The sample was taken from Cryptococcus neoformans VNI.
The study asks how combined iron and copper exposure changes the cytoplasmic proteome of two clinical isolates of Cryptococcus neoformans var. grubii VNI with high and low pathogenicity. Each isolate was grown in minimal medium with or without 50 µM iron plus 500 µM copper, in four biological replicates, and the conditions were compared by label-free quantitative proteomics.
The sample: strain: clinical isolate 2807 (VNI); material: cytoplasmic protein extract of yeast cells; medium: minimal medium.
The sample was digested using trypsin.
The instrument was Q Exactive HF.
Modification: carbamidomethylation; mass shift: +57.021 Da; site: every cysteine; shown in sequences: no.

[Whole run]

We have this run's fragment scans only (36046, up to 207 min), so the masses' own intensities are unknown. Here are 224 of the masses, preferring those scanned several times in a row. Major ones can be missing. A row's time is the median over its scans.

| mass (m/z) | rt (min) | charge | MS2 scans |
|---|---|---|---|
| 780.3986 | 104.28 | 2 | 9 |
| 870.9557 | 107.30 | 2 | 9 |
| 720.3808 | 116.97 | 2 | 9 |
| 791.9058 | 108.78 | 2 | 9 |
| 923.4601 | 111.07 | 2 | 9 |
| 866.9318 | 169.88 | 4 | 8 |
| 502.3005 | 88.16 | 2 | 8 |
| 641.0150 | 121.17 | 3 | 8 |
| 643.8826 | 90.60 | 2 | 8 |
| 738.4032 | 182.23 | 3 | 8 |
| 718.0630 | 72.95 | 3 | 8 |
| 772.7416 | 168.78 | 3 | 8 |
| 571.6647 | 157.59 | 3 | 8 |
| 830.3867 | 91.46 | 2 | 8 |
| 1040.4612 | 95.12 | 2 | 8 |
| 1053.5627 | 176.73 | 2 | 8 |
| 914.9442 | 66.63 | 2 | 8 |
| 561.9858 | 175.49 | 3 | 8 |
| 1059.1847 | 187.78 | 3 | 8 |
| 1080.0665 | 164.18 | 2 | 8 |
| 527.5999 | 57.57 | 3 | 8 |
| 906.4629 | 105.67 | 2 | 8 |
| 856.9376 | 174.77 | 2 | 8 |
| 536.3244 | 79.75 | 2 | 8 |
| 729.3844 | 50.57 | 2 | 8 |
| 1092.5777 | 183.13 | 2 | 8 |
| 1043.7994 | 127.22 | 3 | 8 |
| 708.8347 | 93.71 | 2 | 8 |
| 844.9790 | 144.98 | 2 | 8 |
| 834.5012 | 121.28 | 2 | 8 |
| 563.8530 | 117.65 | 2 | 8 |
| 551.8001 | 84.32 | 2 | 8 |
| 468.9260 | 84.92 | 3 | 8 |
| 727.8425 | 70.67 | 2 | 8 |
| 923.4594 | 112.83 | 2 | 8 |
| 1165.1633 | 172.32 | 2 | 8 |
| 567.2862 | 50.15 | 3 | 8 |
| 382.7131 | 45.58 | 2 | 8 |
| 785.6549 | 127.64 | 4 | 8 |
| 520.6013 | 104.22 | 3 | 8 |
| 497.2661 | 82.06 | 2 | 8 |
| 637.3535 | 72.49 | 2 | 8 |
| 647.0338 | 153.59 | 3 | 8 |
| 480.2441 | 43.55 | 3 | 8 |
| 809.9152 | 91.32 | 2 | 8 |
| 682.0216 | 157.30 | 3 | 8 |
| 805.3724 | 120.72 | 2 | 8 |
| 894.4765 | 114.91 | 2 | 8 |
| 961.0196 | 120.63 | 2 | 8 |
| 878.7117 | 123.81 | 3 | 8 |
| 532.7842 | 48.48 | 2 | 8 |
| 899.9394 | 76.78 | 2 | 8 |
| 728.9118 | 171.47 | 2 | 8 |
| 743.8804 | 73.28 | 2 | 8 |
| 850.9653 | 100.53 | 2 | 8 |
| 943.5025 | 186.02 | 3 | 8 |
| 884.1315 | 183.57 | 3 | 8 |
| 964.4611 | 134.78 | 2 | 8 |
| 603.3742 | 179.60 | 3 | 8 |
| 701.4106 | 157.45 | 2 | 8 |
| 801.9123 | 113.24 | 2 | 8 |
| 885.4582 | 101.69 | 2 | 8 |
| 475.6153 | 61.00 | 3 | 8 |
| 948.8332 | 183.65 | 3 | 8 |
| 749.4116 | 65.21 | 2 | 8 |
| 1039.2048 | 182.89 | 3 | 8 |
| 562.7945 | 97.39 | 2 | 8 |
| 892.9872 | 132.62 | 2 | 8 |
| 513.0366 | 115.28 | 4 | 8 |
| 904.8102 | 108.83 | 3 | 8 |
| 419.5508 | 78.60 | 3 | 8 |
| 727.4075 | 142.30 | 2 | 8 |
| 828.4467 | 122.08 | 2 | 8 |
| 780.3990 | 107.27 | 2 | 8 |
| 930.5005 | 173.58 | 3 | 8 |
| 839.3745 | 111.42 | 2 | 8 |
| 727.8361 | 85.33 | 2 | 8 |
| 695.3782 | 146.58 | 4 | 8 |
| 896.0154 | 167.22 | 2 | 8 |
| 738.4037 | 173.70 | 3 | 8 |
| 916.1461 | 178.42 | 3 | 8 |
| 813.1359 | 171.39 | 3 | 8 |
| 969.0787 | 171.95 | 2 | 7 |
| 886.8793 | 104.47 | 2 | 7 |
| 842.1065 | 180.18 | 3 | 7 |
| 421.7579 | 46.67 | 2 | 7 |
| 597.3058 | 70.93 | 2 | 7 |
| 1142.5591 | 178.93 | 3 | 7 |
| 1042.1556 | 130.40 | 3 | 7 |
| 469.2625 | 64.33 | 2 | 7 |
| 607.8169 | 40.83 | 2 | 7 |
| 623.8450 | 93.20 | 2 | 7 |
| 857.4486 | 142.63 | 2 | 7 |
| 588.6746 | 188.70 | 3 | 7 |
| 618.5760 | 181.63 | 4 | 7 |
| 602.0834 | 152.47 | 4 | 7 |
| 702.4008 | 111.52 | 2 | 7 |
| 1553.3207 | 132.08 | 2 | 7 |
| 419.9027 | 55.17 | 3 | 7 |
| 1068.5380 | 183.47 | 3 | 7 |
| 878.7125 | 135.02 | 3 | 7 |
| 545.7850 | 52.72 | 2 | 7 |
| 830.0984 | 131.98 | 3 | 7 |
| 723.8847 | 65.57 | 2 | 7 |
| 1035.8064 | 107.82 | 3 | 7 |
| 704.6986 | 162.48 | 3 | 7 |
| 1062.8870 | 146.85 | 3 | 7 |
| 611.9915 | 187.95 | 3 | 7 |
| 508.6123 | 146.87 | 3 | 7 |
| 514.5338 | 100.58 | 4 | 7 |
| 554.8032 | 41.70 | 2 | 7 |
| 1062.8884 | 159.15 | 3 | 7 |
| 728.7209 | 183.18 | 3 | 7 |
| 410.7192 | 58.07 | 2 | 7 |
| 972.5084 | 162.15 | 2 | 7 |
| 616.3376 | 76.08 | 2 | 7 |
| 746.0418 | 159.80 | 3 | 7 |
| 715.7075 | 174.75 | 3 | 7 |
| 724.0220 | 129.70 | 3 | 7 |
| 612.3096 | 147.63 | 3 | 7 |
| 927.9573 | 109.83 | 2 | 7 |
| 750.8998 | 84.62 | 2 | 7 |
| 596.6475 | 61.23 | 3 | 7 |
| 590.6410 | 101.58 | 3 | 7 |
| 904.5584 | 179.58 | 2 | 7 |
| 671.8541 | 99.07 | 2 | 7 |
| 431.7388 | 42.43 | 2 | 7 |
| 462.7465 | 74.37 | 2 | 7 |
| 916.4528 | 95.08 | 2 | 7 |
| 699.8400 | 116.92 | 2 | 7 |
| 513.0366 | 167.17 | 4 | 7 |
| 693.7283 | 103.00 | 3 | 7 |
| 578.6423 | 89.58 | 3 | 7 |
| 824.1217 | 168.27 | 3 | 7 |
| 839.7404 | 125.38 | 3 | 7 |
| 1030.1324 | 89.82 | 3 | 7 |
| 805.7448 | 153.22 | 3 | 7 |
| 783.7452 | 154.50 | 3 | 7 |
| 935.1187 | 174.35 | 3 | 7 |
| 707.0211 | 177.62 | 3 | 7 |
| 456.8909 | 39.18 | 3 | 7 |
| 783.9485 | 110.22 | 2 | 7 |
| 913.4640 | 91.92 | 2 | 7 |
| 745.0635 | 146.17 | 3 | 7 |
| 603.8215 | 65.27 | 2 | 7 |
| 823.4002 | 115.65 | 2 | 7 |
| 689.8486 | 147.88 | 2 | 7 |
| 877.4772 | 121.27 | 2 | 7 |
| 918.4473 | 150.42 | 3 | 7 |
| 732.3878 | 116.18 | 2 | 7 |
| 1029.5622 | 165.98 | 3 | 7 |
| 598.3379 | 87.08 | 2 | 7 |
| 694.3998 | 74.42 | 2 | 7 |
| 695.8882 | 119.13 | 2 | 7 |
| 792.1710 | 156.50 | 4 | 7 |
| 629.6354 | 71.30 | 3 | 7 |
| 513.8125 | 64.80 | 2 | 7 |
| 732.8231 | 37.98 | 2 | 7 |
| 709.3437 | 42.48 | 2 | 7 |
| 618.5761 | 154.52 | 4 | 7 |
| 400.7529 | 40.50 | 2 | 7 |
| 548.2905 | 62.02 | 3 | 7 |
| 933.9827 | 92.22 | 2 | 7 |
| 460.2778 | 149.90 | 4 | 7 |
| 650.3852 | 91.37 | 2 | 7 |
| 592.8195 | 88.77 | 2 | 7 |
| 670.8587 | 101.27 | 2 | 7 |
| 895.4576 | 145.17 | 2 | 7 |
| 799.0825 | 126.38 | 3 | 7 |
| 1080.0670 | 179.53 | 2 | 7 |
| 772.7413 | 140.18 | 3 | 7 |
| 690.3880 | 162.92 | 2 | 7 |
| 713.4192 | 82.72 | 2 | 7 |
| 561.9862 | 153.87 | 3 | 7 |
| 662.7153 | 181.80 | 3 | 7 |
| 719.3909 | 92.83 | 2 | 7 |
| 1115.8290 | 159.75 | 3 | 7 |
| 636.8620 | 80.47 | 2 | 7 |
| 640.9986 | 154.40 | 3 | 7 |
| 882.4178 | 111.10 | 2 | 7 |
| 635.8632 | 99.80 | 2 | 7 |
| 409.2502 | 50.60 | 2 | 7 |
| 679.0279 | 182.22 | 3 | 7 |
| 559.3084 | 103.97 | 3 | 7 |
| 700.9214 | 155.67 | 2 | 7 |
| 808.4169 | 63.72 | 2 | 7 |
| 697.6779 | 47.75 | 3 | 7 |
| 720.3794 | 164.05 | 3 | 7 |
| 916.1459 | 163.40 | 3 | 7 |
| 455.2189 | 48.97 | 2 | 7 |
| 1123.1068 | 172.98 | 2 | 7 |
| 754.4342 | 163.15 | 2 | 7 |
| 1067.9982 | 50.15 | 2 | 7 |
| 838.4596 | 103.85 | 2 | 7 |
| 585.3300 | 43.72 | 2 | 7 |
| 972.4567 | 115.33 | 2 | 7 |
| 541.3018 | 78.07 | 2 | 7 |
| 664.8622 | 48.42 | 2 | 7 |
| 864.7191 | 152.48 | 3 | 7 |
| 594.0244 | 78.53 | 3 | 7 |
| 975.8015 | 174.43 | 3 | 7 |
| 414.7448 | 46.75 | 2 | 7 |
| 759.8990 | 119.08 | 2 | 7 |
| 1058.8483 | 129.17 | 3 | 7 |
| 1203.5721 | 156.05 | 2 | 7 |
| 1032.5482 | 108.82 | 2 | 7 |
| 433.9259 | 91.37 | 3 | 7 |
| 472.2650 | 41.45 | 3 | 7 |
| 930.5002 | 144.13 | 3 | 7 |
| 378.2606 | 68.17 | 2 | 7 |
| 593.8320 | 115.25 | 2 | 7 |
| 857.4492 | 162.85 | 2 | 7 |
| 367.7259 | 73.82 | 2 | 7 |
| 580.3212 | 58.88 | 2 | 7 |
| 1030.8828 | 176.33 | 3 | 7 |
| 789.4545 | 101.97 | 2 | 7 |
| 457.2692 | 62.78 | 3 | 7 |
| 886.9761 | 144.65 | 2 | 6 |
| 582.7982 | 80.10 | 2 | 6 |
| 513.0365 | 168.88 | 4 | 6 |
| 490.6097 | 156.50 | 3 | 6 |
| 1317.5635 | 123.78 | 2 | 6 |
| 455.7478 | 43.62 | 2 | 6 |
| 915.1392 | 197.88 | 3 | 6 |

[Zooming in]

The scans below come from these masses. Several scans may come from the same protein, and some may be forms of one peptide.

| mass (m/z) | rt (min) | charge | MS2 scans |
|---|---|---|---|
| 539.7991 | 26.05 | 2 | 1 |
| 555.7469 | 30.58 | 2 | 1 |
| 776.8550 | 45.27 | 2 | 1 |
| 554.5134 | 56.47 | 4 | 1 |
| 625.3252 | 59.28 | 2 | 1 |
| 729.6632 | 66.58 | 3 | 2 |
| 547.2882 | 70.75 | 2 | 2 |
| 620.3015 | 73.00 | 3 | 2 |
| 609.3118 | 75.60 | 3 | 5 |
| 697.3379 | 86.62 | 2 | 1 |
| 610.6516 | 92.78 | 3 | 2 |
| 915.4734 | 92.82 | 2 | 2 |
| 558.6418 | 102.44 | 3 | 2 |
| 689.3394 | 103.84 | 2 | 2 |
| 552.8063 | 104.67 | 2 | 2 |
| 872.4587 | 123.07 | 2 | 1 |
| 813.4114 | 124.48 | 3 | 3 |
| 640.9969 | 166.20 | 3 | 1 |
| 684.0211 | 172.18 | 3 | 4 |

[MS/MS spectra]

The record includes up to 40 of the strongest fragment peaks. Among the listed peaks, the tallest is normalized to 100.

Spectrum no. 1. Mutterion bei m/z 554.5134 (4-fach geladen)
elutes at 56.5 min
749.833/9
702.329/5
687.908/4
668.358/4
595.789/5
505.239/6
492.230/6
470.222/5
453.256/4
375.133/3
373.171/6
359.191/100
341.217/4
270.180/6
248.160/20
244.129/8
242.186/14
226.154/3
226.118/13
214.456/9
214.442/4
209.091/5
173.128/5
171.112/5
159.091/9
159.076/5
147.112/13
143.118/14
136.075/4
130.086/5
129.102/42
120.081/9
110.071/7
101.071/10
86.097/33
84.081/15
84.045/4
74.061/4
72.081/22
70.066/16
Match: DKETIDWHVMQDPKDETK, 90%
Source protein: ABM domain-containing protein (CNAG_04237, J9VWK2)
Identified fragments:
749.833/9 "b12²⁺"
702.329/5 "b6"
687.908/4 "?"
668.358/4 "?"
595.789/5 "y10²⁺"
505.239/6 "y12³⁺"
492.230/6 "y4"
470.222/5 "PKDE internal"
453.256/4 "?"
375.133/3 "MQD internal"
373.171/6 "b3"
359.191/100 "y6²⁺"
341.217/4 "?"
270.180/6 "?"
248.160/20 "y2"
244.129/8 "b2"
242.186/14 "?"
226.154/3 "PK internal"
226.118/13 "b2-H2O"
214.456/9 "?"
214.442/4 "?"
209.091/5 "?"
173.128/5 "?"
171.112/5 "?"
159.091/9 "W immonium"
159.076/5 "?"
147.112/13 "y1"
143.118/14 "?"
136.075/4 "?"
130.086/5 "y1-NH3"
129.102/42 "y1-H2O"
120.081/9 "?"
110.071/7 "H immonium"
101.071/10 "Q immonium"
86.097/33 "L/I immonium"
84.081/15 "K-NH3 immonium"
84.045/4 "E-H2O immonium"
74.061/4 "y1²⁺"
72.081/22 "V immonium"
70.066/16 "P immonium"

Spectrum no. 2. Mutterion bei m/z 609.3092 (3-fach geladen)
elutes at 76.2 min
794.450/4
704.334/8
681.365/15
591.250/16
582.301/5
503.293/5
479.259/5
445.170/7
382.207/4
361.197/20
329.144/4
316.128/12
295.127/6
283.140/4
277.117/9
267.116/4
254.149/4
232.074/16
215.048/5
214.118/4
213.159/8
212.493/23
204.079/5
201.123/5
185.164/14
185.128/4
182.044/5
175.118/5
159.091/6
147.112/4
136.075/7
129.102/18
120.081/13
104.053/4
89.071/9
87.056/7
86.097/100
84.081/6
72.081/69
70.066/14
Match: GNKPGGAVIVNDIDDWR, 90%
Source protein: Protein-vacuolar targeting-related protein (CNAG_02107, J9VMK0)
Identified fragments:
794.450/4 "b9"
704.334/8 "y5"
681.365/15 "b8"
591.250/16 "y4"
582.301/5 "b7"
503.293/5 "?"
479.259/5 "?"
445.170/7 "?"
382.207/4 "PGGAV internal"
361.197/20 "y2"
329.144/4 "VND internal"
316.128/12 "?"
295.127/6 "?"
283.140/4 "b3-NH3"
277.117/9 "?"
267.116/4 "?"
254.149/4 "?"
232.074/16 "?"
215.048/5 "?"
214.118/4 "VN internal"
213.159/8 "VI internal"
212.493/23 "?"
204.079/5 "?"
201.123/5 "?"
185.164/14 "VI-CO internal"
185.128/4 "?"
182.044/5 "?"
175.118/5 "y1"
159.091/6 "W immonium"
147.112/4 "?"
136.075/7 "?"
129.102/18 "?"
120.081/13 "?"
104.053/4 "?"
89.071/9 "?"
87.056/7 "N immonium"
86.097/100 "L/I immonium"
84.081/6 "K-NH3 immonium"
72.081/69 "V immonium"
70.066/14 "P immonium"

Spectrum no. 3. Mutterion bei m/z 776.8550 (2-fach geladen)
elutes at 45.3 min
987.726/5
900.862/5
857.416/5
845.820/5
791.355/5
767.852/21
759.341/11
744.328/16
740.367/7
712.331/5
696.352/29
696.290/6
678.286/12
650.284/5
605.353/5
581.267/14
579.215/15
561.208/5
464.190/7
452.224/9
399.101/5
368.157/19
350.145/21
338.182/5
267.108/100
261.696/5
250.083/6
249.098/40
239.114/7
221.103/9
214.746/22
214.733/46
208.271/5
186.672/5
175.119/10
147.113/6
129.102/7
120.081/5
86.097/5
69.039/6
Match: EHTNDVLYENYR, 99%
Source protein: Septin ring protein (CNAG_05925, J9VUF2)
Identified fragments:
987.726/5 "?"
900.862/5 "?"
857.416/5 "y6"
845.820/5 "?"
791.355/5 "?"
767.852/21 "precursor-H2O²⁺"
759.341/11 "?"
744.328/16 "y5"
740.367/7 "?"
712.331/5 "y11²⁺"
696.352/29 "?"
696.290/6 "b6"
678.286/12 "b6-H2O"
650.284/5 "?"
605.353/5 "?"
581.267/14 "y4"
579.215/15 "b5-H2O"
561.208/5 "?"
464.190/7 "b4-H2O"
452.224/9 "y3"
399.101/5 "?"
368.157/19 "b3"
350.145/21 "b3-H2O"
338.182/5 "y2"
267.108/100 "b2"
261.696/5 "?"
250.083/6 "?"
249.098/40 "b2-H2O"
239.114/7 "a2"
221.103/9 "?"
214.746/22 "?"
214.733/46 "?"
208.271/5 "?"
186.672/5 "?"
175.119/10 "y1"
147.113/6 "?"
129.102/7 "?"
120.081/5 "?"
86.097/5 "L/I immonium"
69.039/6 "?"

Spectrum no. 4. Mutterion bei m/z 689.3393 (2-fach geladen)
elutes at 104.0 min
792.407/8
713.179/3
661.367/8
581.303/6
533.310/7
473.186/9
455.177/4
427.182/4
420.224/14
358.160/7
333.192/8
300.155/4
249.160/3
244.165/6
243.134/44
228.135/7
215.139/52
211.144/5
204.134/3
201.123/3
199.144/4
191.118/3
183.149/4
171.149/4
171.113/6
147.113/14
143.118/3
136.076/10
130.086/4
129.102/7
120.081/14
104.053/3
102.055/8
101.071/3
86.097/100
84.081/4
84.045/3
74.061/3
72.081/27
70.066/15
Match: LEDDLMQLSWK, 99%
Source protein: Uncharacterized protein (CNAG_02400, J9VMH9)
Identified fragments:
792.407/8 "y6"
713.179/3 "?"
661.367/8 "y5"
581.303/6 "?"
533.310/7 "y4"
473.186/9 "b4"
455.177/4 "b4-H2O"
427.182/4 "?"
420.224/14 "y3"
358.160/7 "b3"
333.192/8 "y2"
300.155/4 "?"
249.160/3 "?"
244.165/6 "?"
243.134/44 "b2"
228.135/7 "?"
215.139/52 "a2"
211.144/5 "?"
204.134/3 "?"
201.123/3 "LS internal"
199.144/4 "?"
191.118/3 "?"
183.149/4 "?"
171.149/4 "?"
171.113/6 "?"
147.113/14 "y1"
143.118/3 "?"
136.076/10 "?"
130.086/4 "y1-NH3"
129.102/7 "y1-H2O"
120.081/14 "?"
104.053/3 "M immonium"
102.055/8 "E immonium"
101.071/3 "Q immonium"
86.097/100 "L/I immonium"
84.081/4 "K-NH3 immonium"
84.045/3 "E-H2O immonium"
74.061/3 "?"
72.081/27 "?"
70.066/15 "?"

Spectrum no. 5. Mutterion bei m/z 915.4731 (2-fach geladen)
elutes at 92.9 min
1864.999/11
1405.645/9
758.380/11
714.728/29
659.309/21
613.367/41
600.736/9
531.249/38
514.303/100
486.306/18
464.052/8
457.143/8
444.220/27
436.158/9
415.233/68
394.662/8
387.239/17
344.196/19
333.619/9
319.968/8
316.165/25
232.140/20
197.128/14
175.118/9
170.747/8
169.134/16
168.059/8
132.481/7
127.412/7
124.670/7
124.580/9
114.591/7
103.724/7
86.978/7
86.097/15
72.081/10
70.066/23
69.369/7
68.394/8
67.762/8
Match: VPFAVVGSDSIVQSPDGR, 99%
Source protein: Septin ring protein (CNAG_05925, J9VUF2)
Identified fragments:
1864.999/11 "?"
1405.645/9 "?"
758.380/11 "y7"
714.728/29 "?"
659.309/21 "y6"
613.367/41 "b6"
600.736/9 "?"
531.249/38 "y5"
514.303/100 "b5"
486.306/18 "a5"
464.052/8 "?"
457.143/8 "?"
444.220/27 "y4"
436.158/9 "?"
415.233/68 "b4"
394.662/8 "?"
387.239/17 "a4"
344.196/19 "b3"
333.619/9 "?"
319.968/8 "?"
316.165/25 "PFA internal"
232.140/20 "y2"
197.128/14 "b2"
175.118/9 "y1"
170.747/8 "?"
169.134/16 "a2"
168.059/8 "?"
132.481/7 "?"
127.412/7 "?"
124.670/7 "?"
124.580/9 "?"
114.591/7 "?"
103.724/7 "?"
86.978/7 "?"
86.097/15 "L/I immonium"
72.081/10 "V immonium"
70.066/23 "P immonium"
69.369/7 "?"
68.394/8 "?"
67.762/8 "?"

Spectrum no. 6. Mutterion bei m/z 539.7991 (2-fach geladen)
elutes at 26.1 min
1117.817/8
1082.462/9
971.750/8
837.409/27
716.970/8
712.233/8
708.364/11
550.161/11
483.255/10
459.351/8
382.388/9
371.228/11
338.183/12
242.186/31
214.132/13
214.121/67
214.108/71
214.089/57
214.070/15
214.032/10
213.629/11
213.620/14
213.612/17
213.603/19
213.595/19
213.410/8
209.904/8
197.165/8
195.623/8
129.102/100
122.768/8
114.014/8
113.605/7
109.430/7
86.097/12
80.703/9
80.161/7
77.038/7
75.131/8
Match: LKEAAEVYR, 75%
Source protein: ABM domain-containing protein (CNAG_04237, J9VWK2), if the peptide is right
Identified fragments:
1117.817/8 "?"
1082.462/9 "?"
971.750/8 "?"
837.409/27 "y7"
716.970/8 "?"
712.233/8 "?"
708.364/11 "y6"
550.161/11 "?"
483.255/10 "y8²⁺"
459.351/8 "?"
382.388/9 "?"
371.228/11 "b3"
338.183/12 "y2"
242.186/31 "b2"
214.132/13 "?"
214.121/67 "?"
214.108/71 "?"
214.089/57 "?"
214.070/15 "?"
214.032/10 "?"
213.629/11 "?"
213.620/14 "?"
213.612/17 "?"
213.603/19 "?"
213.595/19 "?"
213.410/8 "?"
209.904/8 "?"
197.165/8 "?"
195.623/8 "?"
129.102/100 "?"
122.768/8 "?"
114.014/8 "?"
113.605/7 "?"
109.430/7 "?"
86.097/12 "L/I immonium"
80.703/9 "?"
80.161/7 "?"
77.038/7 "?"
75.131/8 "?"

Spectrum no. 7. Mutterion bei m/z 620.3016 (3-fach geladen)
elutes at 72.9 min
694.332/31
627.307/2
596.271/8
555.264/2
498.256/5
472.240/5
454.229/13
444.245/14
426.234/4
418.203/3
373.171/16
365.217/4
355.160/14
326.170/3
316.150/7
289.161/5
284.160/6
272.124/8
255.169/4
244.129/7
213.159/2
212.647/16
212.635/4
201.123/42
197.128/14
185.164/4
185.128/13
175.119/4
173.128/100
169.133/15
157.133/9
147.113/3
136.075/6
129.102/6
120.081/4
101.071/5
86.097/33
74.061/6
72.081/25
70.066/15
Match: TVDGVPVSVDFSTHEGGR, 99%
Source protein: Protein-vacuolar targeting-related protein (CNAG_02107, J9VMK0)
Identified fragments:
694.332/31 "y13²⁺"
627.307/2 "?"
596.271/8 "y11²⁺"
555.264/2 "y5"
498.256/5 "PVSVD internal"
472.240/5 "b5"
454.229/13 "b5-H2O"
444.245/14 "a5"
426.234/4 "?"
418.203/3 "y4"
373.171/16 "b4"
365.217/4 "?"
355.160/14 "b4-H2O"
326.170/3 "?"
316.150/7 "b3"
289.161/5 "y3"
284.160/6 "PVS internal"
272.124/8 "VDG internal"
255.169/4 "?"
244.129/7 "?"
213.159/2 "?"
212.647/16 "?"
212.635/4 "?"
201.123/42 "b2"
197.128/14 "VP internal"
185.164/4 "?"
185.128/13 "?"
175.119/4 "y1"
173.128/100 "a2"
169.133/15 "VP-CO internal"
157.133/9 "?"
147.113/3 "?"
136.075/6 "?"
129.102/6 "?"
120.081/4 "F immonium"
101.071/5 "?"
86.097/33 "?"
74.061/6 "a1"
72.081/25 "V immonium"
70.066/15 "P immonium"

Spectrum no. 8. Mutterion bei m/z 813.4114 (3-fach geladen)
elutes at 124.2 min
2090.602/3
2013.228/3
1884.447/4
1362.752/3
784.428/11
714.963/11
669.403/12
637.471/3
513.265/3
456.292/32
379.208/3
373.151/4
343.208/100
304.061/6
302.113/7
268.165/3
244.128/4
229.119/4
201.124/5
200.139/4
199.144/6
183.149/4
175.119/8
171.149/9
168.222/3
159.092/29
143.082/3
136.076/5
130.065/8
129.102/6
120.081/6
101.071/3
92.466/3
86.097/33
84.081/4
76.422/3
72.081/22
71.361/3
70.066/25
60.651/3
Match: VVDKTDDEGPIWDALDNVIPAR, 90%
Source protein: Protein-vacuolar targeting-related protein (CNAG_02107, J9VMK0)
Identified fragments:
2090.602/3 "?"
2013.228/3 "?"
1884.447/4 "?"
1362.752/3 "?"
784.428/11 "y7"
714.963/11 "?"
669.403/12 "y6"
637.471/3 "?"
513.265/3 "?"
456.292/32 "y4"
379.208/3 "?"
373.151/4 "WDA internal"
343.208/100 "y3"
304.061/6 "?"
302.113/7 "WD internal"
268.165/3 "GPI internal"
244.128/4 "DK internal"
229.119/4 "LD internal"
201.124/5 "LD-CO internal"
200.139/4 "?"
199.144/6 "b2"
183.149/4 "?"
175.119/8 "y1"
171.149/9 "a2"
168.222/3 "?"
159.092/29 "W immonium"
143.082/3 "?"
136.076/5 "?"
130.065/8 "?"
129.102/6 "?"
120.081/6 "?"
101.071/3 "?"
92.466/3 "?"
86.097/33 "L/I immonium"
84.081/4 "K-NH3 immonium"
76.422/3 "?"
72.081/22 "V immonium"
71.361/3 "?"
70.066/25 "P immonium"
60.651/3 "?"

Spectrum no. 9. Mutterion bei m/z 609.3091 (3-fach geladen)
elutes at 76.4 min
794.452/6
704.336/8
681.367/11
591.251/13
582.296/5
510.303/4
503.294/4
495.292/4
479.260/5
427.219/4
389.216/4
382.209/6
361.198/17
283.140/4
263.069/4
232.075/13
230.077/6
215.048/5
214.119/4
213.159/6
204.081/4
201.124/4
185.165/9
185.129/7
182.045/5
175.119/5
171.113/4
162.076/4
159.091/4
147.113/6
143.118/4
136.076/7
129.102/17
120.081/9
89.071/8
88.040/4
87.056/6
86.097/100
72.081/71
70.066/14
The same precursor as scan 2 and at about the same time. The peaks in common include that scan's b7, b8, b9, y1, y2, y4 and y5.
Match: GNKPGGAVIVNDIDDWR, 90%
Source protein: Protein-vacuolar targeting-related protein (CNAG_02107, J9VMK0)
Identified fragments:
794.452/6 "b9"
704.336/8 "y5"
681.367/11 "b8"
591.251/13 "y4"
582.296/5 "b7"
510.303/4 "?"
503.294/4 "?"
495.292/4 "PGGAVI internal"
479.260/5 "?"
427.219/4 "?"
389.216/4 "b9-NH3²⁺"
382.209/6 "PGGAV internal"
361.198/17 "y2"
283.140/4 "b3-NH3"
263.069/4 "?"
232.075/13 "?"
230.077/6 "ND internal"
215.048/5 "?"
214.119/4 "VN internal"
213.159/6 "VI internal"
204.081/4 "?"
201.124/4 "?"
185.165/9 "VI-CO internal"
185.129/7 "?"
182.045/5 "?"
175.119/5 "y1"
171.113/4 "AV internal"
162.076/4 "?"
159.091/4 "W immonium"
147.113/6 "?"
143.118/4 "AV-CO internal"
136.076/7 "?"
129.102/17 "?"
120.081/9 "?"
89.071/8 "?"
88.040/4 "D immonium"
87.056/6 "N immonium"
86.097/100 "L/I immonium"
72.081/71 "V immonium"
70.066/14 "P immonium"

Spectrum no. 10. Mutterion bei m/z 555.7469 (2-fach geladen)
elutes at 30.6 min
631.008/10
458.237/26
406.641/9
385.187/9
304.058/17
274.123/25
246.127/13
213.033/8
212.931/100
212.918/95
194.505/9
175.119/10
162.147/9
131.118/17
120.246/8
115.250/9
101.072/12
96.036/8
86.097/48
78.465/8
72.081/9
Match: ICSYEPGER, 90%
Source protein: Protein-vacuolar targeting-related protein (CNAG_02107, J9VMK0)
Identified fragments:
631.008/10 "?"
458.237/26 "y4"
406.641/9 "?"
385.187/9 "?"
304.058/17 "?"
274.123/25 "b2"
246.127/13 "a2"
213.033/8 "?"
212.931/100 "?"
212.918/95 "?"
194.505/9 "?"
175.119/10 "y1"
162.147/9 "?"
131.118/17 "?"
120.246/8 "?"
115.250/9 "?"
101.072/12 "?"
96.036/8 "?"
86.097/48 "L/I immonium"
78.465/8 "?"
72.081/9 "?"

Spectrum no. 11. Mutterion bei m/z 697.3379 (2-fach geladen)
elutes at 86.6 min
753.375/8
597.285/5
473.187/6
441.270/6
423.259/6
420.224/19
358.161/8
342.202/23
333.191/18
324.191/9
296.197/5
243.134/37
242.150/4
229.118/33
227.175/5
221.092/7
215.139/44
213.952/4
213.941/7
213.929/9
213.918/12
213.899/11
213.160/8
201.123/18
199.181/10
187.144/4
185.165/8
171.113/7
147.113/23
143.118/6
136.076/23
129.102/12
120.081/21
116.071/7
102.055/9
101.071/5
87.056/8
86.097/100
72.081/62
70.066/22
Against scan 4, this peptide measures about 16.00 Da heavier. Recurring here: scan 4's b2, b3, b4, y1, y2 and y3.
Match: LEDDLM(ox)QLSWK, 99%
Source protein: Uncharacterized protein (CNAG_02400, J9VMH9)
Identified fragments:
753.375/8 "?"
597.285/5 "?"
473.187/6 "b4"
441.270/6 "?"
423.259/6 "?"
420.224/19 "y3"
358.161/8 "b3"
342.202/23 "?"
333.191/18 "y2"
324.191/9 "?"
296.197/5 "?"
243.134/37 "b2"
242.150/4 "?"
229.118/33 "?"
227.175/5 "?"
221.092/7 "?"
215.139/44 "a2"
213.952/4 "?"
213.941/7 "?"
213.929/9 "?"
213.918/12 "?"
213.899/11 "?"
213.160/8 "?"
201.123/18 "?"
199.181/10 "?"
187.144/4 "?"
185.165/8 "?"
171.113/7 "?"
147.113/23 "y1"
143.118/6 "?"
136.076/23 "?"
129.102/12 "y1-H2O"
120.081/21 "?"
116.071/7 "?"
102.055/9 "E immonium"
101.071/5 "Q immonium"
87.056/8 "?"
86.097/100 "L/I immonium"
72.081/62 "?"
70.066/22 "?"

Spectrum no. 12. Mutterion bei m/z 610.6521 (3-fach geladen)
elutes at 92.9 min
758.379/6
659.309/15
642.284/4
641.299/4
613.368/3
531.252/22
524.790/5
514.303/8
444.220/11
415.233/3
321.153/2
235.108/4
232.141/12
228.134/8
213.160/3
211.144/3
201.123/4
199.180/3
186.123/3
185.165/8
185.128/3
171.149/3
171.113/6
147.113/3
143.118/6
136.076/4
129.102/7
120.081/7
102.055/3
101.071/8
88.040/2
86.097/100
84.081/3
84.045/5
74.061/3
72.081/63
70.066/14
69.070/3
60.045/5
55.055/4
Same neutral mass as scan 5, at another charge and at about the same time. Shared peaks include scan 5's b4, b5, b6, y2, y4, y5, y6 and y7.
Match: VPFAVVGSDSIVQSPDGR, 90%
Source protein: Septin ring protein (CNAG_05925, J9VUF2)
Identified fragments:
758.379/6 "y7"
659.309/15 "y6"
642.284/4 "y6-NH3"
641.299/4 "y6-H2O"
613.368/3 "b6"
531.252/22 "y5"
524.790/5 "?"
514.303/8 "b5"
444.220/11 "y4"
415.233/3 "b4"
321.153/2 "y6-H2O²⁺"
235.108/4 "?"
232.141/12 "y2"
228.134/8 "VQ internal"
213.160/3 "IV internal"
211.144/3 "?"
201.123/4 "SI internal"
199.180/3 "?"
186.123/3 "?"
185.165/8 "IV-CO internal"
185.128/3 "?"
171.149/3 "?"
171.113/6 "AV internal"
147.113/3 "?"
143.118/6 "AV-CO internal"
136.076/4 "?"
129.102/7 "?"
120.081/7 "F immonium"
102.055/3 "?"
101.071/8 "Q immonium"
88.040/2 "D immonium"
86.097/100 "L/I immonium"
84.081/3 "?"
84.045/5 "Q-NH3 immonium"
74.061/3 "?"
72.081/63 "V immonium"
70.066/14 "P immonium"
69.070/3 "?"
60.045/5 "S immonium"
55.055/4 "?"

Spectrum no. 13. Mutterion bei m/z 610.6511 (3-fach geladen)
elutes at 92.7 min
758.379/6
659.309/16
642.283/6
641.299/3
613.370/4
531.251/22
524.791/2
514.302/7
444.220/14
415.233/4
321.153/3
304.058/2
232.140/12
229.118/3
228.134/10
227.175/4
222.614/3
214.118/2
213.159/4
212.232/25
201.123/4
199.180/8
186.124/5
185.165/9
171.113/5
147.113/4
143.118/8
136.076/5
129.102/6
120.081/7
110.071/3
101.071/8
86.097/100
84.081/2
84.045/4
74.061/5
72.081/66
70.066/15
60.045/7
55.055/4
The same neutral mass as scan 5, at another charge and at about the same time. Recurring here: scan 5's b4, b5, b6, y2, y4, y5, y6 and y7.
Match: VPFAVVGSDSIVQSPDGR, 90%
Source protein: Septin ring protein (CNAG_05925, J9VUF2)
Identified fragments:
758.379/6 "y7"
659.309/16 "y6"
642.283/6 "y6-NH3"
641.299/3 "y6-H2O"
613.370/4 "b6"
531.251/22 "y5"
524.791/2 "?"
514.302/7 "b5"
444.220/14 "y4"
415.233/4 "b4"
321.153/3 "y6-H2O²⁺"
304.058/2 "?"
232.140/12 "y2"
229.118/3 "?"
228.134/10 "VQ internal"
227.175/4 "?"
222.614/3 "y4²⁺"
214.118/2 "?"
213.159/4 "IV internal"
212.232/25 "?"
201.123/4 "SI internal"
199.180/8 "?"
186.124/5 "?"
185.165/9 "IV-CO internal"
171.113/5 "AV internal"
147.113/4 "?"
143.118/8 "AV-CO internal"
136.076/5 "?"
129.102/6 "?"
120.081/7 "F immonium"
110.071/3 "?"
101.071/8 "Q immonium"
86.097/100 "L/I immonium"
84.081/2 "?"
84.045/4 "Q-NH3 immonium"
74.061/5 "?"
72.081/66 "V immonium"
70.066/15 "P immonium"
60.045/7 "S immonium"
55.055/4 "?"

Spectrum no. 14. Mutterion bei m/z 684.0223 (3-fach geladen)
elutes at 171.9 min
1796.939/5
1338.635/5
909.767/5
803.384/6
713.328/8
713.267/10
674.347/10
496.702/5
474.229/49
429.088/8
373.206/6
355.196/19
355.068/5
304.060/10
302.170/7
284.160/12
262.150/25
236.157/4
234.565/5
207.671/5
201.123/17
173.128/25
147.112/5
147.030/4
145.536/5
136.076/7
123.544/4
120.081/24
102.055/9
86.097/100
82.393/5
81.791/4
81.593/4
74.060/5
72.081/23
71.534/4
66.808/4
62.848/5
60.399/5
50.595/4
Match: no peptide assigned

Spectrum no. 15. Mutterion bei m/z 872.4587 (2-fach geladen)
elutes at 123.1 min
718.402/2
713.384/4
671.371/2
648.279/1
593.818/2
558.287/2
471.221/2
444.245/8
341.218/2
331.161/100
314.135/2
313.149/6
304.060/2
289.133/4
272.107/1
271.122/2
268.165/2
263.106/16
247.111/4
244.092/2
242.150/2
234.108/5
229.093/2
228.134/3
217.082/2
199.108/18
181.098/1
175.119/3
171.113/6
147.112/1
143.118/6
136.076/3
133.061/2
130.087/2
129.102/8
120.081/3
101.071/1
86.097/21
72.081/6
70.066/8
Match: no reliable match

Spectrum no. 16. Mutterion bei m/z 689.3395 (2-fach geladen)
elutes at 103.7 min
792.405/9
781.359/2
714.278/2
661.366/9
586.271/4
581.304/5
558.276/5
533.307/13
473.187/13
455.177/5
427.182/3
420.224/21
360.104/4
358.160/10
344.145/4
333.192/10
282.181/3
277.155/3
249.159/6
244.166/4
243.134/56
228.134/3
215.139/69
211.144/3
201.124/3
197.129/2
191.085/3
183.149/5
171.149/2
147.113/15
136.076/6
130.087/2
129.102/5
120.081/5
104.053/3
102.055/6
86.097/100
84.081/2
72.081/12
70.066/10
The same precursor as scan 4 and at about the same time. Shared peaks include scan 4's b3, b4, y1, y2, y3, y4, y5 and y6.
Match: LEDDLMQLSWK, 99%
Source protein: Uncharacterized protein (CNAG_02400, J9VMH9)
Identified fragments:
792.405/9 "y6"
781.359/2 "?"
714.278/2 "?"
661.366/9 "y5"
586.271/4 "b5"
581.304/5 "?"
558.276/5 "a5"
533.307/13 "y4"
473.187/13 "b4"
455.177/5 "b4-H2O"
427.182/3 "?"
420.224/21 "y3"
360.104/4 "EDD internal"
358.160/10 "b3"
344.145/4 "DDL internal"
333.192/10 "y2"
282.181/3 "?"
277.155/3 "?"
249.159/6 "?"
244.166/4 "?"
243.134/56 "b2"
228.134/3 "?"
215.139/69 "a2"
211.144/3 "?"
201.124/3 "LS internal"
197.129/2 "?"
191.085/3 "?"
183.149/5 "?"
171.149/2 "?"
147.113/15 "y1"
136.076/6 "?"
130.087/2 "y1-NH3"
129.102/5 "y1-H2O"
120.081/5 "?"
104.053/3 "M immonium"
102.055/6 "E immonium"
86.097/100 "L/I immonium"
84.081/2 "K-NH3 immonium"
72.081/12 "?"
70.066/10 "?"

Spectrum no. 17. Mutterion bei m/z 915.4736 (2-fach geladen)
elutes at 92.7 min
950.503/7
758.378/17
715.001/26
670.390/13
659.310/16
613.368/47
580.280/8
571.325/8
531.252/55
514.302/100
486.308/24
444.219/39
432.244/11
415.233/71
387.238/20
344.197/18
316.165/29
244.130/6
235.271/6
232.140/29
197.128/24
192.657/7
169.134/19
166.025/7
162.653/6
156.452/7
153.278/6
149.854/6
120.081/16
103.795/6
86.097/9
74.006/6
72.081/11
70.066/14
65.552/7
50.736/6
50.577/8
The same precursor as scan 5 and at about the same time. Shared peaks include that scan's b4, b5, b6, y2, y4, y5, y6 and y7.
Match: VPFAVVGSDSIVQSPDGR, 99%
Source protein: Septin ring protein (CNAG_05925, J9VUF2)
Identified fragments:
950.503/7 "?"
758.378/17 "y7"
715.001/26 "?"
670.390/13 "b7"
659.310/16 "y6"
613.368/47 "b6"
580.280/8 "?"
571.325/8 "PFAVVG internal"
531.252/55 "y5"
514.302/100 "b5"
486.308/24 "a5"
444.219/39 "y4"
432.244/11 "?"
415.233/71 "b4"
387.238/20 "a4"
344.197/18 "b3"
316.165/29 "PFA internal"
244.130/6 "VGS internal"
235.271/6 "?"
232.140/29 "y2"
197.128/24 "b2"
192.657/7 "?"
169.134/19 "a2"
166.025/7 "?"
162.653/6 "?"
156.452/7 "?"
153.278/6 "?"
149.854/6 "?"
120.081/16 "F immonium"
103.795/6 "?"
86.097/9 "L/I immonium"
74.006/6 "?"
72.081/11 "V immonium"
70.066/14 "P immonium"
65.552/7 "?"
50.736/6 "?"
50.577/8 "?"

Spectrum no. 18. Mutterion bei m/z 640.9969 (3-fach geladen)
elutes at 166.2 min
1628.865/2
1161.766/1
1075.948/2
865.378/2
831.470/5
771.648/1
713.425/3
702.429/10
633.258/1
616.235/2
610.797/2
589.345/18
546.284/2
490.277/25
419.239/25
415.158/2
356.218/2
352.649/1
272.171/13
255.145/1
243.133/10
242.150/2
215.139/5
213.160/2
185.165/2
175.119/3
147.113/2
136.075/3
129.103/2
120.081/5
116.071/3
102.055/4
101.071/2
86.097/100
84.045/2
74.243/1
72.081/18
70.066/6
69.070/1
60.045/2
Match: no confident match

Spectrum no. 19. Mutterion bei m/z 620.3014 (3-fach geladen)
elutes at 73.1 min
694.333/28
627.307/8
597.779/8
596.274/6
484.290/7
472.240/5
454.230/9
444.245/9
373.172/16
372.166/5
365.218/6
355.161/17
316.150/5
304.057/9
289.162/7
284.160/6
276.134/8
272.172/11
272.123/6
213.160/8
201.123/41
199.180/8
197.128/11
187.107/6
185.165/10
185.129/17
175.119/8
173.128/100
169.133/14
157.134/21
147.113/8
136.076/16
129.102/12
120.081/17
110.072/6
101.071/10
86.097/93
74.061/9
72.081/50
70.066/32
The same precursor as scan 7 and at about the same time. The peaks in common include scan 7's b2, b3, b4, b5, y1, y3, y11²⁺ and y13²⁺.
Match: TVDGVPVSVDFSTHEGGR, 90%
Source protein: Protein-vacuolar targeting-related protein (CNAG_02107, J9VMK0)
Identified fragments:
694.333/28 "y13²⁺"
627.307/8 "?"
597.779/8 "?"
596.274/6 "y11²⁺"
484.290/7 "?"
472.240/5 "b5"
454.230/9 "b5-H2O"
444.245/9 "a5"
373.172/16 "b4"
372.166/5 "?"
365.218/6 "?"
355.161/17 "b4-H2O"
316.150/5 "b3"
304.057/9 "?"
289.162/7 "y3"
284.160/6 "PVS internal"
276.134/8 "?"
272.172/11 "?"
272.123/6 "VDG internal"
213.160/8 "?"
201.123/41 "b2"
199.180/8 "?"
197.128/11 "VP internal"
187.107/6 "VS internal"
185.165/10 "?"
185.129/17 "?"
175.119/8 "y1"
173.128/100 "a2"
169.133/14 "VP-CO internal"
157.134/21 "?"
147.113/8 "?"
136.076/16 "?"
129.102/12 "?"
120.081/17 "F immonium"
110.072/6 "H immonium"
101.071/10 "?"
86.097/93 "?"
74.061/9 "a1"
72.081/50 "V immonium"
70.066/32 "P immonium"

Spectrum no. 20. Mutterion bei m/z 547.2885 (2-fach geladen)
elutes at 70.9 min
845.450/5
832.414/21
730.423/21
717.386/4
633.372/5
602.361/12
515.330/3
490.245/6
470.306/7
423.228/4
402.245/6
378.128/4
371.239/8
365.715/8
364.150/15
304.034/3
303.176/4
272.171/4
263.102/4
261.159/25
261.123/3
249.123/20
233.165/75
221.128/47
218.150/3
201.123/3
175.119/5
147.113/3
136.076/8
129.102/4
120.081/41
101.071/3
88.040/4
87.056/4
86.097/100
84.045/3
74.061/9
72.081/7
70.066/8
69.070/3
Match: TFDPYVVPR, 99%
Source protein: ABM domain-containing protein (CNAG_04237, J9VWK2)
Identified fragments:
845.450/5 "y7"
832.414/21 "?"
730.423/21 "y6"
717.386/4 "?"
633.372/5 "y5"
602.361/12 "?"
515.330/3 "?"
490.245/6 "?"
470.306/7 "y4"
423.228/4 "y7²⁺"
402.245/6 "?"
378.128/4 "?"
371.239/8 "y3"
365.715/8 "y6²⁺"
364.150/15 "b3"
304.034/3 "?"
303.176/4 "?"
272.171/4 "y2"
263.102/4 "FD internal"
261.159/25 "?"
261.123/3 "PY internal"
249.123/20 "b2"
233.165/75 "?"
221.128/47 "a2"
218.150/3 "?"
201.123/3 "?"
175.119/5 "y1"
147.113/3 "?"
136.076/8 "Y immonium"
129.102/4 "?"
120.081/41 "F immonium"
101.071/3 "?"
88.040/4 "D immonium"
87.056/4 "?"
86.097/100 "?"
84.045/3 "?"
74.061/9 "a1"
72.081/7 "V immonium"
70.066/8 "P immonium"
69.070/3 "?"

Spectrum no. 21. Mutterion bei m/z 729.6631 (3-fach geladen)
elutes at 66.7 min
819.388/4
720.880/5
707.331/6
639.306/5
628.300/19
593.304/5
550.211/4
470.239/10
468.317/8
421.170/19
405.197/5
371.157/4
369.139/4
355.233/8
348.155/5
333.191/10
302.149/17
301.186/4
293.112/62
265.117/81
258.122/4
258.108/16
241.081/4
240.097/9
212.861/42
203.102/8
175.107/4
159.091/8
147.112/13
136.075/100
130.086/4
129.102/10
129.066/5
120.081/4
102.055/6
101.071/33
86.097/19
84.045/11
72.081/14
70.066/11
Match: YEQESSQQYHLSNPYWK, 90%
Source protein: ABM domain-containing protein (CNAG_04237, J9VWK2)
Identified fragments:
819.388/4 "y13²⁺"
720.880/5 "?"
707.331/6 "?"
639.306/5 "?"
628.300/19 "?"
593.304/5 "y4"
550.211/4 "b4"
470.239/10 "?"
468.317/8 "?"
421.170/19 "b3"
405.197/5 "?"
371.157/4 "?"
369.139/4 "?"
355.233/8 "?"
348.155/5 "?"
333.191/10 "y2"
302.149/17 "?"
301.186/4 "?"
293.112/62 "b2"
265.117/81 "a2"
258.122/4 "?"
258.108/16 "EQ internal"
241.081/4 "?"
240.097/9 "EQ-H2O internal"
212.861/42 "?"
203.102/8 "?"
175.107/4 "?"
159.091/8 "W immonium"
147.112/13 "y1"
136.075/100 "Y immonium"
130.086/4 "y1-NH3"
129.102/10 "y1-H2O"
129.066/5 "?"
120.081/4 "?"
102.055/6 "E immonium"
101.071/33 "Q immonium"
86.097/19 "L/I immonium"
84.045/11 "E-H2O immonium"
72.081/14 "?"
70.066/11 "P immonium"

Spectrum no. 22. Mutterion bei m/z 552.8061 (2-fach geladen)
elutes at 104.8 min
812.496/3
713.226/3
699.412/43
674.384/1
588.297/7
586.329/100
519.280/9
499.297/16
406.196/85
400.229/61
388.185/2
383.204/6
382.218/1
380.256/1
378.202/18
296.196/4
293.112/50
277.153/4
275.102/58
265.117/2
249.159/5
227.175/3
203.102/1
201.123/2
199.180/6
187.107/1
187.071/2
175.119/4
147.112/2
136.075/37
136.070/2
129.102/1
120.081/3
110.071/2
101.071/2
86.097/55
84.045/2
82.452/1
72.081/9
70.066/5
Match: (ac)-SYLISVPAGR, 99%
Source protein: Uncharacterized protein (CNAG_02400, J9VMH9)
Identified fragments:
812.496/3 "y8"
713.226/3 "?"
699.412/43 "y7"
674.384/1 "?"
588.297/7 "b5-H2O"
586.329/100 "y6"
519.280/9 "b4"
499.297/16 "y5"
406.196/85 "b3"
400.229/61 "y4"
388.185/2 "b3-H2O"
383.204/6 "y4-NH3"
382.218/1 "y4-H2O"
380.256/1 "?"
378.202/18 "a3"
296.196/4 "?"
293.112/50 "b2"
277.153/4 "YL internal"
275.102/58 "b2-H2O"
265.117/2 "a2"
249.159/5 "YL-CO internal"
227.175/3 "LI internal"
203.102/1 "?"
201.123/2 "IS internal"
199.180/6 "LI-CO internal"
187.107/1 "SV internal"
187.071/2 "?"
175.119/4 "y1"
147.112/2 "?"
136.075/37 "Y immonium"
136.070/2 "?"
129.102/1 "?"
120.081/3 "?"
110.071/2 "?"
101.071/2 "?"
86.097/55 "L/I immonium"
84.045/2 "?"
82.452/1 "?"
72.081/9 "V immonium"
70.066/5 "P immonium"

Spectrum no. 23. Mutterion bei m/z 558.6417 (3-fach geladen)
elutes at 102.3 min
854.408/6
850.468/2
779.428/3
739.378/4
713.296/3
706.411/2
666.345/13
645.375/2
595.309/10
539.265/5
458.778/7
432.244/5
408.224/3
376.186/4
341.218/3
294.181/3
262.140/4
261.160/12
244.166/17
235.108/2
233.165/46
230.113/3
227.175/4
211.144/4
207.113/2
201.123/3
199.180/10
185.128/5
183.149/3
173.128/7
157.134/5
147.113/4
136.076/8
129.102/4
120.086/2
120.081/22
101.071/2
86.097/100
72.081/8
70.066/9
Match: no reliable match

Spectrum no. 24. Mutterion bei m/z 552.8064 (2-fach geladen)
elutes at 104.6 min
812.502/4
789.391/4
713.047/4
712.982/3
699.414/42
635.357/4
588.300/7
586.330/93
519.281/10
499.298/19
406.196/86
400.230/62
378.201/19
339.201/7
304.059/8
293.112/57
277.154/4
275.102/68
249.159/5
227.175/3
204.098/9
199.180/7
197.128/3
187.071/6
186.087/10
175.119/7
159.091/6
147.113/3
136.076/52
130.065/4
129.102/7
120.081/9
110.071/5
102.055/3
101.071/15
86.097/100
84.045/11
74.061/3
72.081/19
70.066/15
Same precursor as scan 22 and at about the same time. Shared peaks include scan 22's b3, b4, y1, y4, y5, y6, y7 and y8.
Match: (ac)-SYLISVPAGR, 99%
Source protein: Uncharacterized protein (CNAG_02400, J9VMH9)
Identified fragments:
812.502/4 "y8"
789.391/4 "?"
713.047/4 "?"
712.982/3 "?"
699.414/42 "y7"
635.357/4 "?"
588.300/7 "b5-H2O"
586.330/93 "y6"
519.281/10 "b4"
499.298/19 "y5"
406.196/86 "b3"
400.230/62 "y4"
378.201/19 "a3"
339.201/7 "?"
304.059/8 "?"
293.112/57 "b2"
277.154/4 "YL internal"
275.102/68 "b2-H2O"
249.159/5 "YL-CO internal"
227.175/3 "LI internal"
204.098/9 "?"
199.180/7 "LI-CO internal"
197.128/3 "VP internal"
187.071/6 "?"
186.087/10 "?"
175.119/7 "y1"
159.091/6 "?"
147.113/3 "?"
136.076/52 "Y immonium"
130.065/4 "?"
129.102/7 "?"
120.081/9 "?"
110.071/5 "?"
102.055/3 "a1"
101.071/15 "?"
86.097/100 "L/I immonium"
84.045/11 "?"
74.061/3 "?"
72.081/19 "V immonium"
70.066/15 "P immonium"

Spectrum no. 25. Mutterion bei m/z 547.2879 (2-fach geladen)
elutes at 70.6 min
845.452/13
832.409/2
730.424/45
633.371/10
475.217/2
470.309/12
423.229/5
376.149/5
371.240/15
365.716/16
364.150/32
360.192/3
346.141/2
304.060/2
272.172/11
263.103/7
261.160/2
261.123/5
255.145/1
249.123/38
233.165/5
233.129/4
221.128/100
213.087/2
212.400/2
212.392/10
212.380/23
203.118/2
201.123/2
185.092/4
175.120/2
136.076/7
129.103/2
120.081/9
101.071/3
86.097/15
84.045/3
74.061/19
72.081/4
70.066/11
Same precursor as scan 20 and at about the same time. Shared peaks include that scan's y2, y3, y4, y5, y6, y6²⁺, y7 and y7²⁺.
Match: TFDPYVVPR, 99%
Source protein: ABM domain-containing protein (CNAG_04237, J9VWK2)
Identified fragments:
845.452/13 "y7"
832.409/2 "?"
730.424/45 "y6"
633.371/10 "y5"
475.217/2 "DPYV internal"
470.309/12 "y4"
423.229/5 "y7²⁺"
376.149/5 "DPY internal"
371.240/15 "y3"
365.716/16 "y6²⁺"
364.150/32 "b3"
360.192/3 "PYV internal"
346.141/2 "b3-H2O"
304.060/2 "?"
272.172/11 "y2"
263.103/7 "FD internal"
261.160/2 "?"
261.123/5 "PY internal"
255.145/1 "y2-NH3"
249.123/38 "b2"
233.165/5 "?"
233.129/4 "PY-CO internal"
221.128/100 "a2"
213.087/2 "DP internal"
212.400/2 "?"
212.392/10 "?"
212.380/23 "?"
203.118/2 "?"
201.123/2 "?"
185.092/4 "DP-CO internal"
175.120/2 "y1"
136.076/7 "Y immonium"
129.103/2 "?"
120.081/9 "F immonium"
101.071/3 "?"
86.097/15 "?"
84.045/3 "?"
74.061/19 "a1"
72.081/4 "V immonium"
70.066/11 "P immonium"

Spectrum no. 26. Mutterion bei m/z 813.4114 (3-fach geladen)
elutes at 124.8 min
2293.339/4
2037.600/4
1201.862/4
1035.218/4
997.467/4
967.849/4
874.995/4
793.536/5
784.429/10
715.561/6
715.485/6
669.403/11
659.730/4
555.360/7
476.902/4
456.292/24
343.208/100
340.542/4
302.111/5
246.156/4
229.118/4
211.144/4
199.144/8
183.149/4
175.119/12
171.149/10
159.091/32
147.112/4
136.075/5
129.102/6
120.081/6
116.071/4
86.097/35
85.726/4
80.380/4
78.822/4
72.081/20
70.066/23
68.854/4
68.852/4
Same precursor as scan 8. Recurring here: scan 8's b2, y1, y3, y4, y6 and y7.
Match: VVDKTDDEGPIWDALDNVIPAR, 90%
Source protein: Protein-vacuolar targeting-related protein (CNAG_02107, J9VMK0)
Identified fragments:
2293.339/4 "?"
2037.600/4 "?"
1201.862/4 "?"
1035.218/4 "?"
997.467/4 "?"
967.849/4 "?"
874.995/4 "?"
793.536/5 "?"
784.429/10 "y7"
715.561/6 "?"
715.485/6 "?"
669.403/11 "y6"
659.730/4 "?"
555.360/7 "y5"
476.902/4 "?"
456.292/24 "y4"
343.208/100 "y3"
340.542/4 "?"
302.111/5 "WD internal"
246.156/4 "y2"
229.118/4 "LD internal"
211.144/4 "PI internal"
199.144/8 "b2"
183.149/4 "PI-CO internal"
175.119/12 "y1"
171.149/10 "a2"
159.091/32 "W immonium"
147.112/4 "?"
136.075/5 "?"
129.102/6 "?"
120.081/6 "?"
116.071/4 "?"
86.097/35 "L/I immonium"
85.726/4 "?"
80.380/4 "?"
78.822/4 "?"
72.081/20 "V immonium"
70.066/23 "P immonium"
68.854/4 "?"
68.852/4 "?"

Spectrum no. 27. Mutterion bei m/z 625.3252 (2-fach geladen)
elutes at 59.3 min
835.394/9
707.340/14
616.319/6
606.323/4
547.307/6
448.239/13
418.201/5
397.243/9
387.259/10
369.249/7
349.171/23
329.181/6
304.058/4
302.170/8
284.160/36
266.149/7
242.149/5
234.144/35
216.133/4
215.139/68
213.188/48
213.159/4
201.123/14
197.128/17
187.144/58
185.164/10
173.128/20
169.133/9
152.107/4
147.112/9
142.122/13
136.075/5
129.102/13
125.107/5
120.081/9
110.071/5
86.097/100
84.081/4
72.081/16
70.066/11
Match: unknown

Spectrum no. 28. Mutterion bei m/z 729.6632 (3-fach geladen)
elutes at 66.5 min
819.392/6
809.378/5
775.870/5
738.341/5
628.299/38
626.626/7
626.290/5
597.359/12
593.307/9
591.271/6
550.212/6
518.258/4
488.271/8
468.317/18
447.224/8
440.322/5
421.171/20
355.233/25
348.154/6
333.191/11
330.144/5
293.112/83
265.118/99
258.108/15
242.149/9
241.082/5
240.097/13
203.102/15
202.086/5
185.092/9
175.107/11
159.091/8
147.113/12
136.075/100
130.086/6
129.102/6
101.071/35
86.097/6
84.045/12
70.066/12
The same precursor as scan 21 and at about the same time. Recurring here: scan 21's b2, b3, b4, y1, y2, y4 and y13²⁺.
Match: YEQESSQQYHLSNPYWK, 90%
Source protein: ABM domain-containing protein (CNAG_04237, J9VWK2)
Identified fragments:
819.392/6 "y13²⁺"
809.378/5 "?"
775.870/5 "y12²⁺"
738.341/5 "?"
628.299/38 "?"
626.626/7 "?"
626.290/5 "?"
597.359/12 "?"
593.307/9 "y4"
591.271/6 "?"
550.212/6 "b4"
518.258/4 "?"
488.271/8 "?"
468.317/18 "?"
447.224/8 "?"
440.322/5 "?"
421.171/20 "b3"
355.233/25 "?"
348.154/6 "?"
333.191/11 "y2"
330.144/5 "?"
293.112/83 "b2"
265.118/99 "a2"
258.108/15 "EQ internal"
242.149/9 "?"
241.082/5 "?"
240.097/13 "EQ-H2O internal"
203.102/15 "?"
202.086/5 "?"
185.092/9 "?"
175.107/11 "?"
159.091/8 "W immonium"
147.113/12 "y1"
136.075/100 "Y immonium"
130.086/6 "y1-NH3"
129.102/6 "y1-H2O"
101.071/35 "Q immonium"
86.097/6 "L/I immonium"
84.045/12 "E-H2O immonium"
70.066/12 "P immonium"

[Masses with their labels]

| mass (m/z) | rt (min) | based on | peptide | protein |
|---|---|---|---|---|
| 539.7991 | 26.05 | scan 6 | LKEAAEVYR (uncertain) | ABM domain-containing protein (J9VWK2), if the peptide is right |
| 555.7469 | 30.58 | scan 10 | ICSYEPGER | Protein-vacuolar targeting-related protein (J9VMK0) |
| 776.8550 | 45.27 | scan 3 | EHTNDVLYENYR | Septin ring protein (J9VUF2) |
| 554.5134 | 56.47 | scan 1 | DKETIDWHVMQDPKDETK | ABM domain-containing protein (J9VWK2) |
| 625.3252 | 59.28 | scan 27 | unassigned | - |
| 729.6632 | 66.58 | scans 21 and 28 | YEQESSQQYHLSNPYWK | ABM domain-containing protein (J9VWK2) |
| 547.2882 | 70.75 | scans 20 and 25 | TFDPYVVPR | ABM domain-containing protein (J9VWK2) |
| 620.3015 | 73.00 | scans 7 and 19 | TVDGVPVSVDFSTHEGGR | Protein-vacuolar targeting-related protein (J9VMK0) |
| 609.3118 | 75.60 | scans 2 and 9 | GNKPGGAVIVNDIDDWR | Protein-vacuolar targeting-related protein (J9VMK0) |
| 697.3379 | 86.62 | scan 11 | LEDDLM(ox)QLSWK | Uncharacterized protein (J9VMH9) |
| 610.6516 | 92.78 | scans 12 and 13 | VPFAVVGSDSIVQSPDGR | Septin ring protein (J9VUF2) |
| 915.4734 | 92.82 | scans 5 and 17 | VPFAVVGSDSIVQSPDGR | Septin ring protein (J9VUF2) |
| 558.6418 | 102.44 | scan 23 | unassigned | - |
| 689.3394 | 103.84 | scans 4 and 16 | LEDDLMQLSWK | Uncharacterized protein (J9VMH9) |
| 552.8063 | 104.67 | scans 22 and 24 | (ac)-SYLISVPAGR | Uncharacterized protein (J9VMH9) |
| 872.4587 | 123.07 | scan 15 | unassigned | - |
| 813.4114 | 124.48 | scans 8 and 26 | VVDKTDDEGPIWDALDNVIPAR | Protein-vacuolar targeting-related protein (J9VMK0) |
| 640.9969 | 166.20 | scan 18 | unassigned | - |
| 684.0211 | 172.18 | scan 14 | unassigned | - |

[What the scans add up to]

- Scans 1, 20, 21, 25 and 28: 3 peptides of ABM domain-containing protein (CNAG_04237, J9VWK2). These scans cover residues 33-50 and 57-82 of its 95 residues. Scan 6 may belong here too.
- Scans 2, 7, 8, 9, 10, 19 and 26: 4 peptides of Protein-vacuolar targeting-related protein (CNAG_02107, J9VMK0). These scans cover residues 216-233, 280-301 and 472-497 of its 500 residues.
- Scans 3, 5, 12, 13 and 17: 2 peptides of Septin ring protein (CNAG_05925, J9VUF2). These scans cover residues 281-298 and 337-348 of its 461 residues.
- Scans 4, 11, 16, 22 and 24: 2 peptides of Uncharacterized protein (CNAG_02400, J9VMH9). These scans cover residues 2-11 and 34-44 of its 298 residues.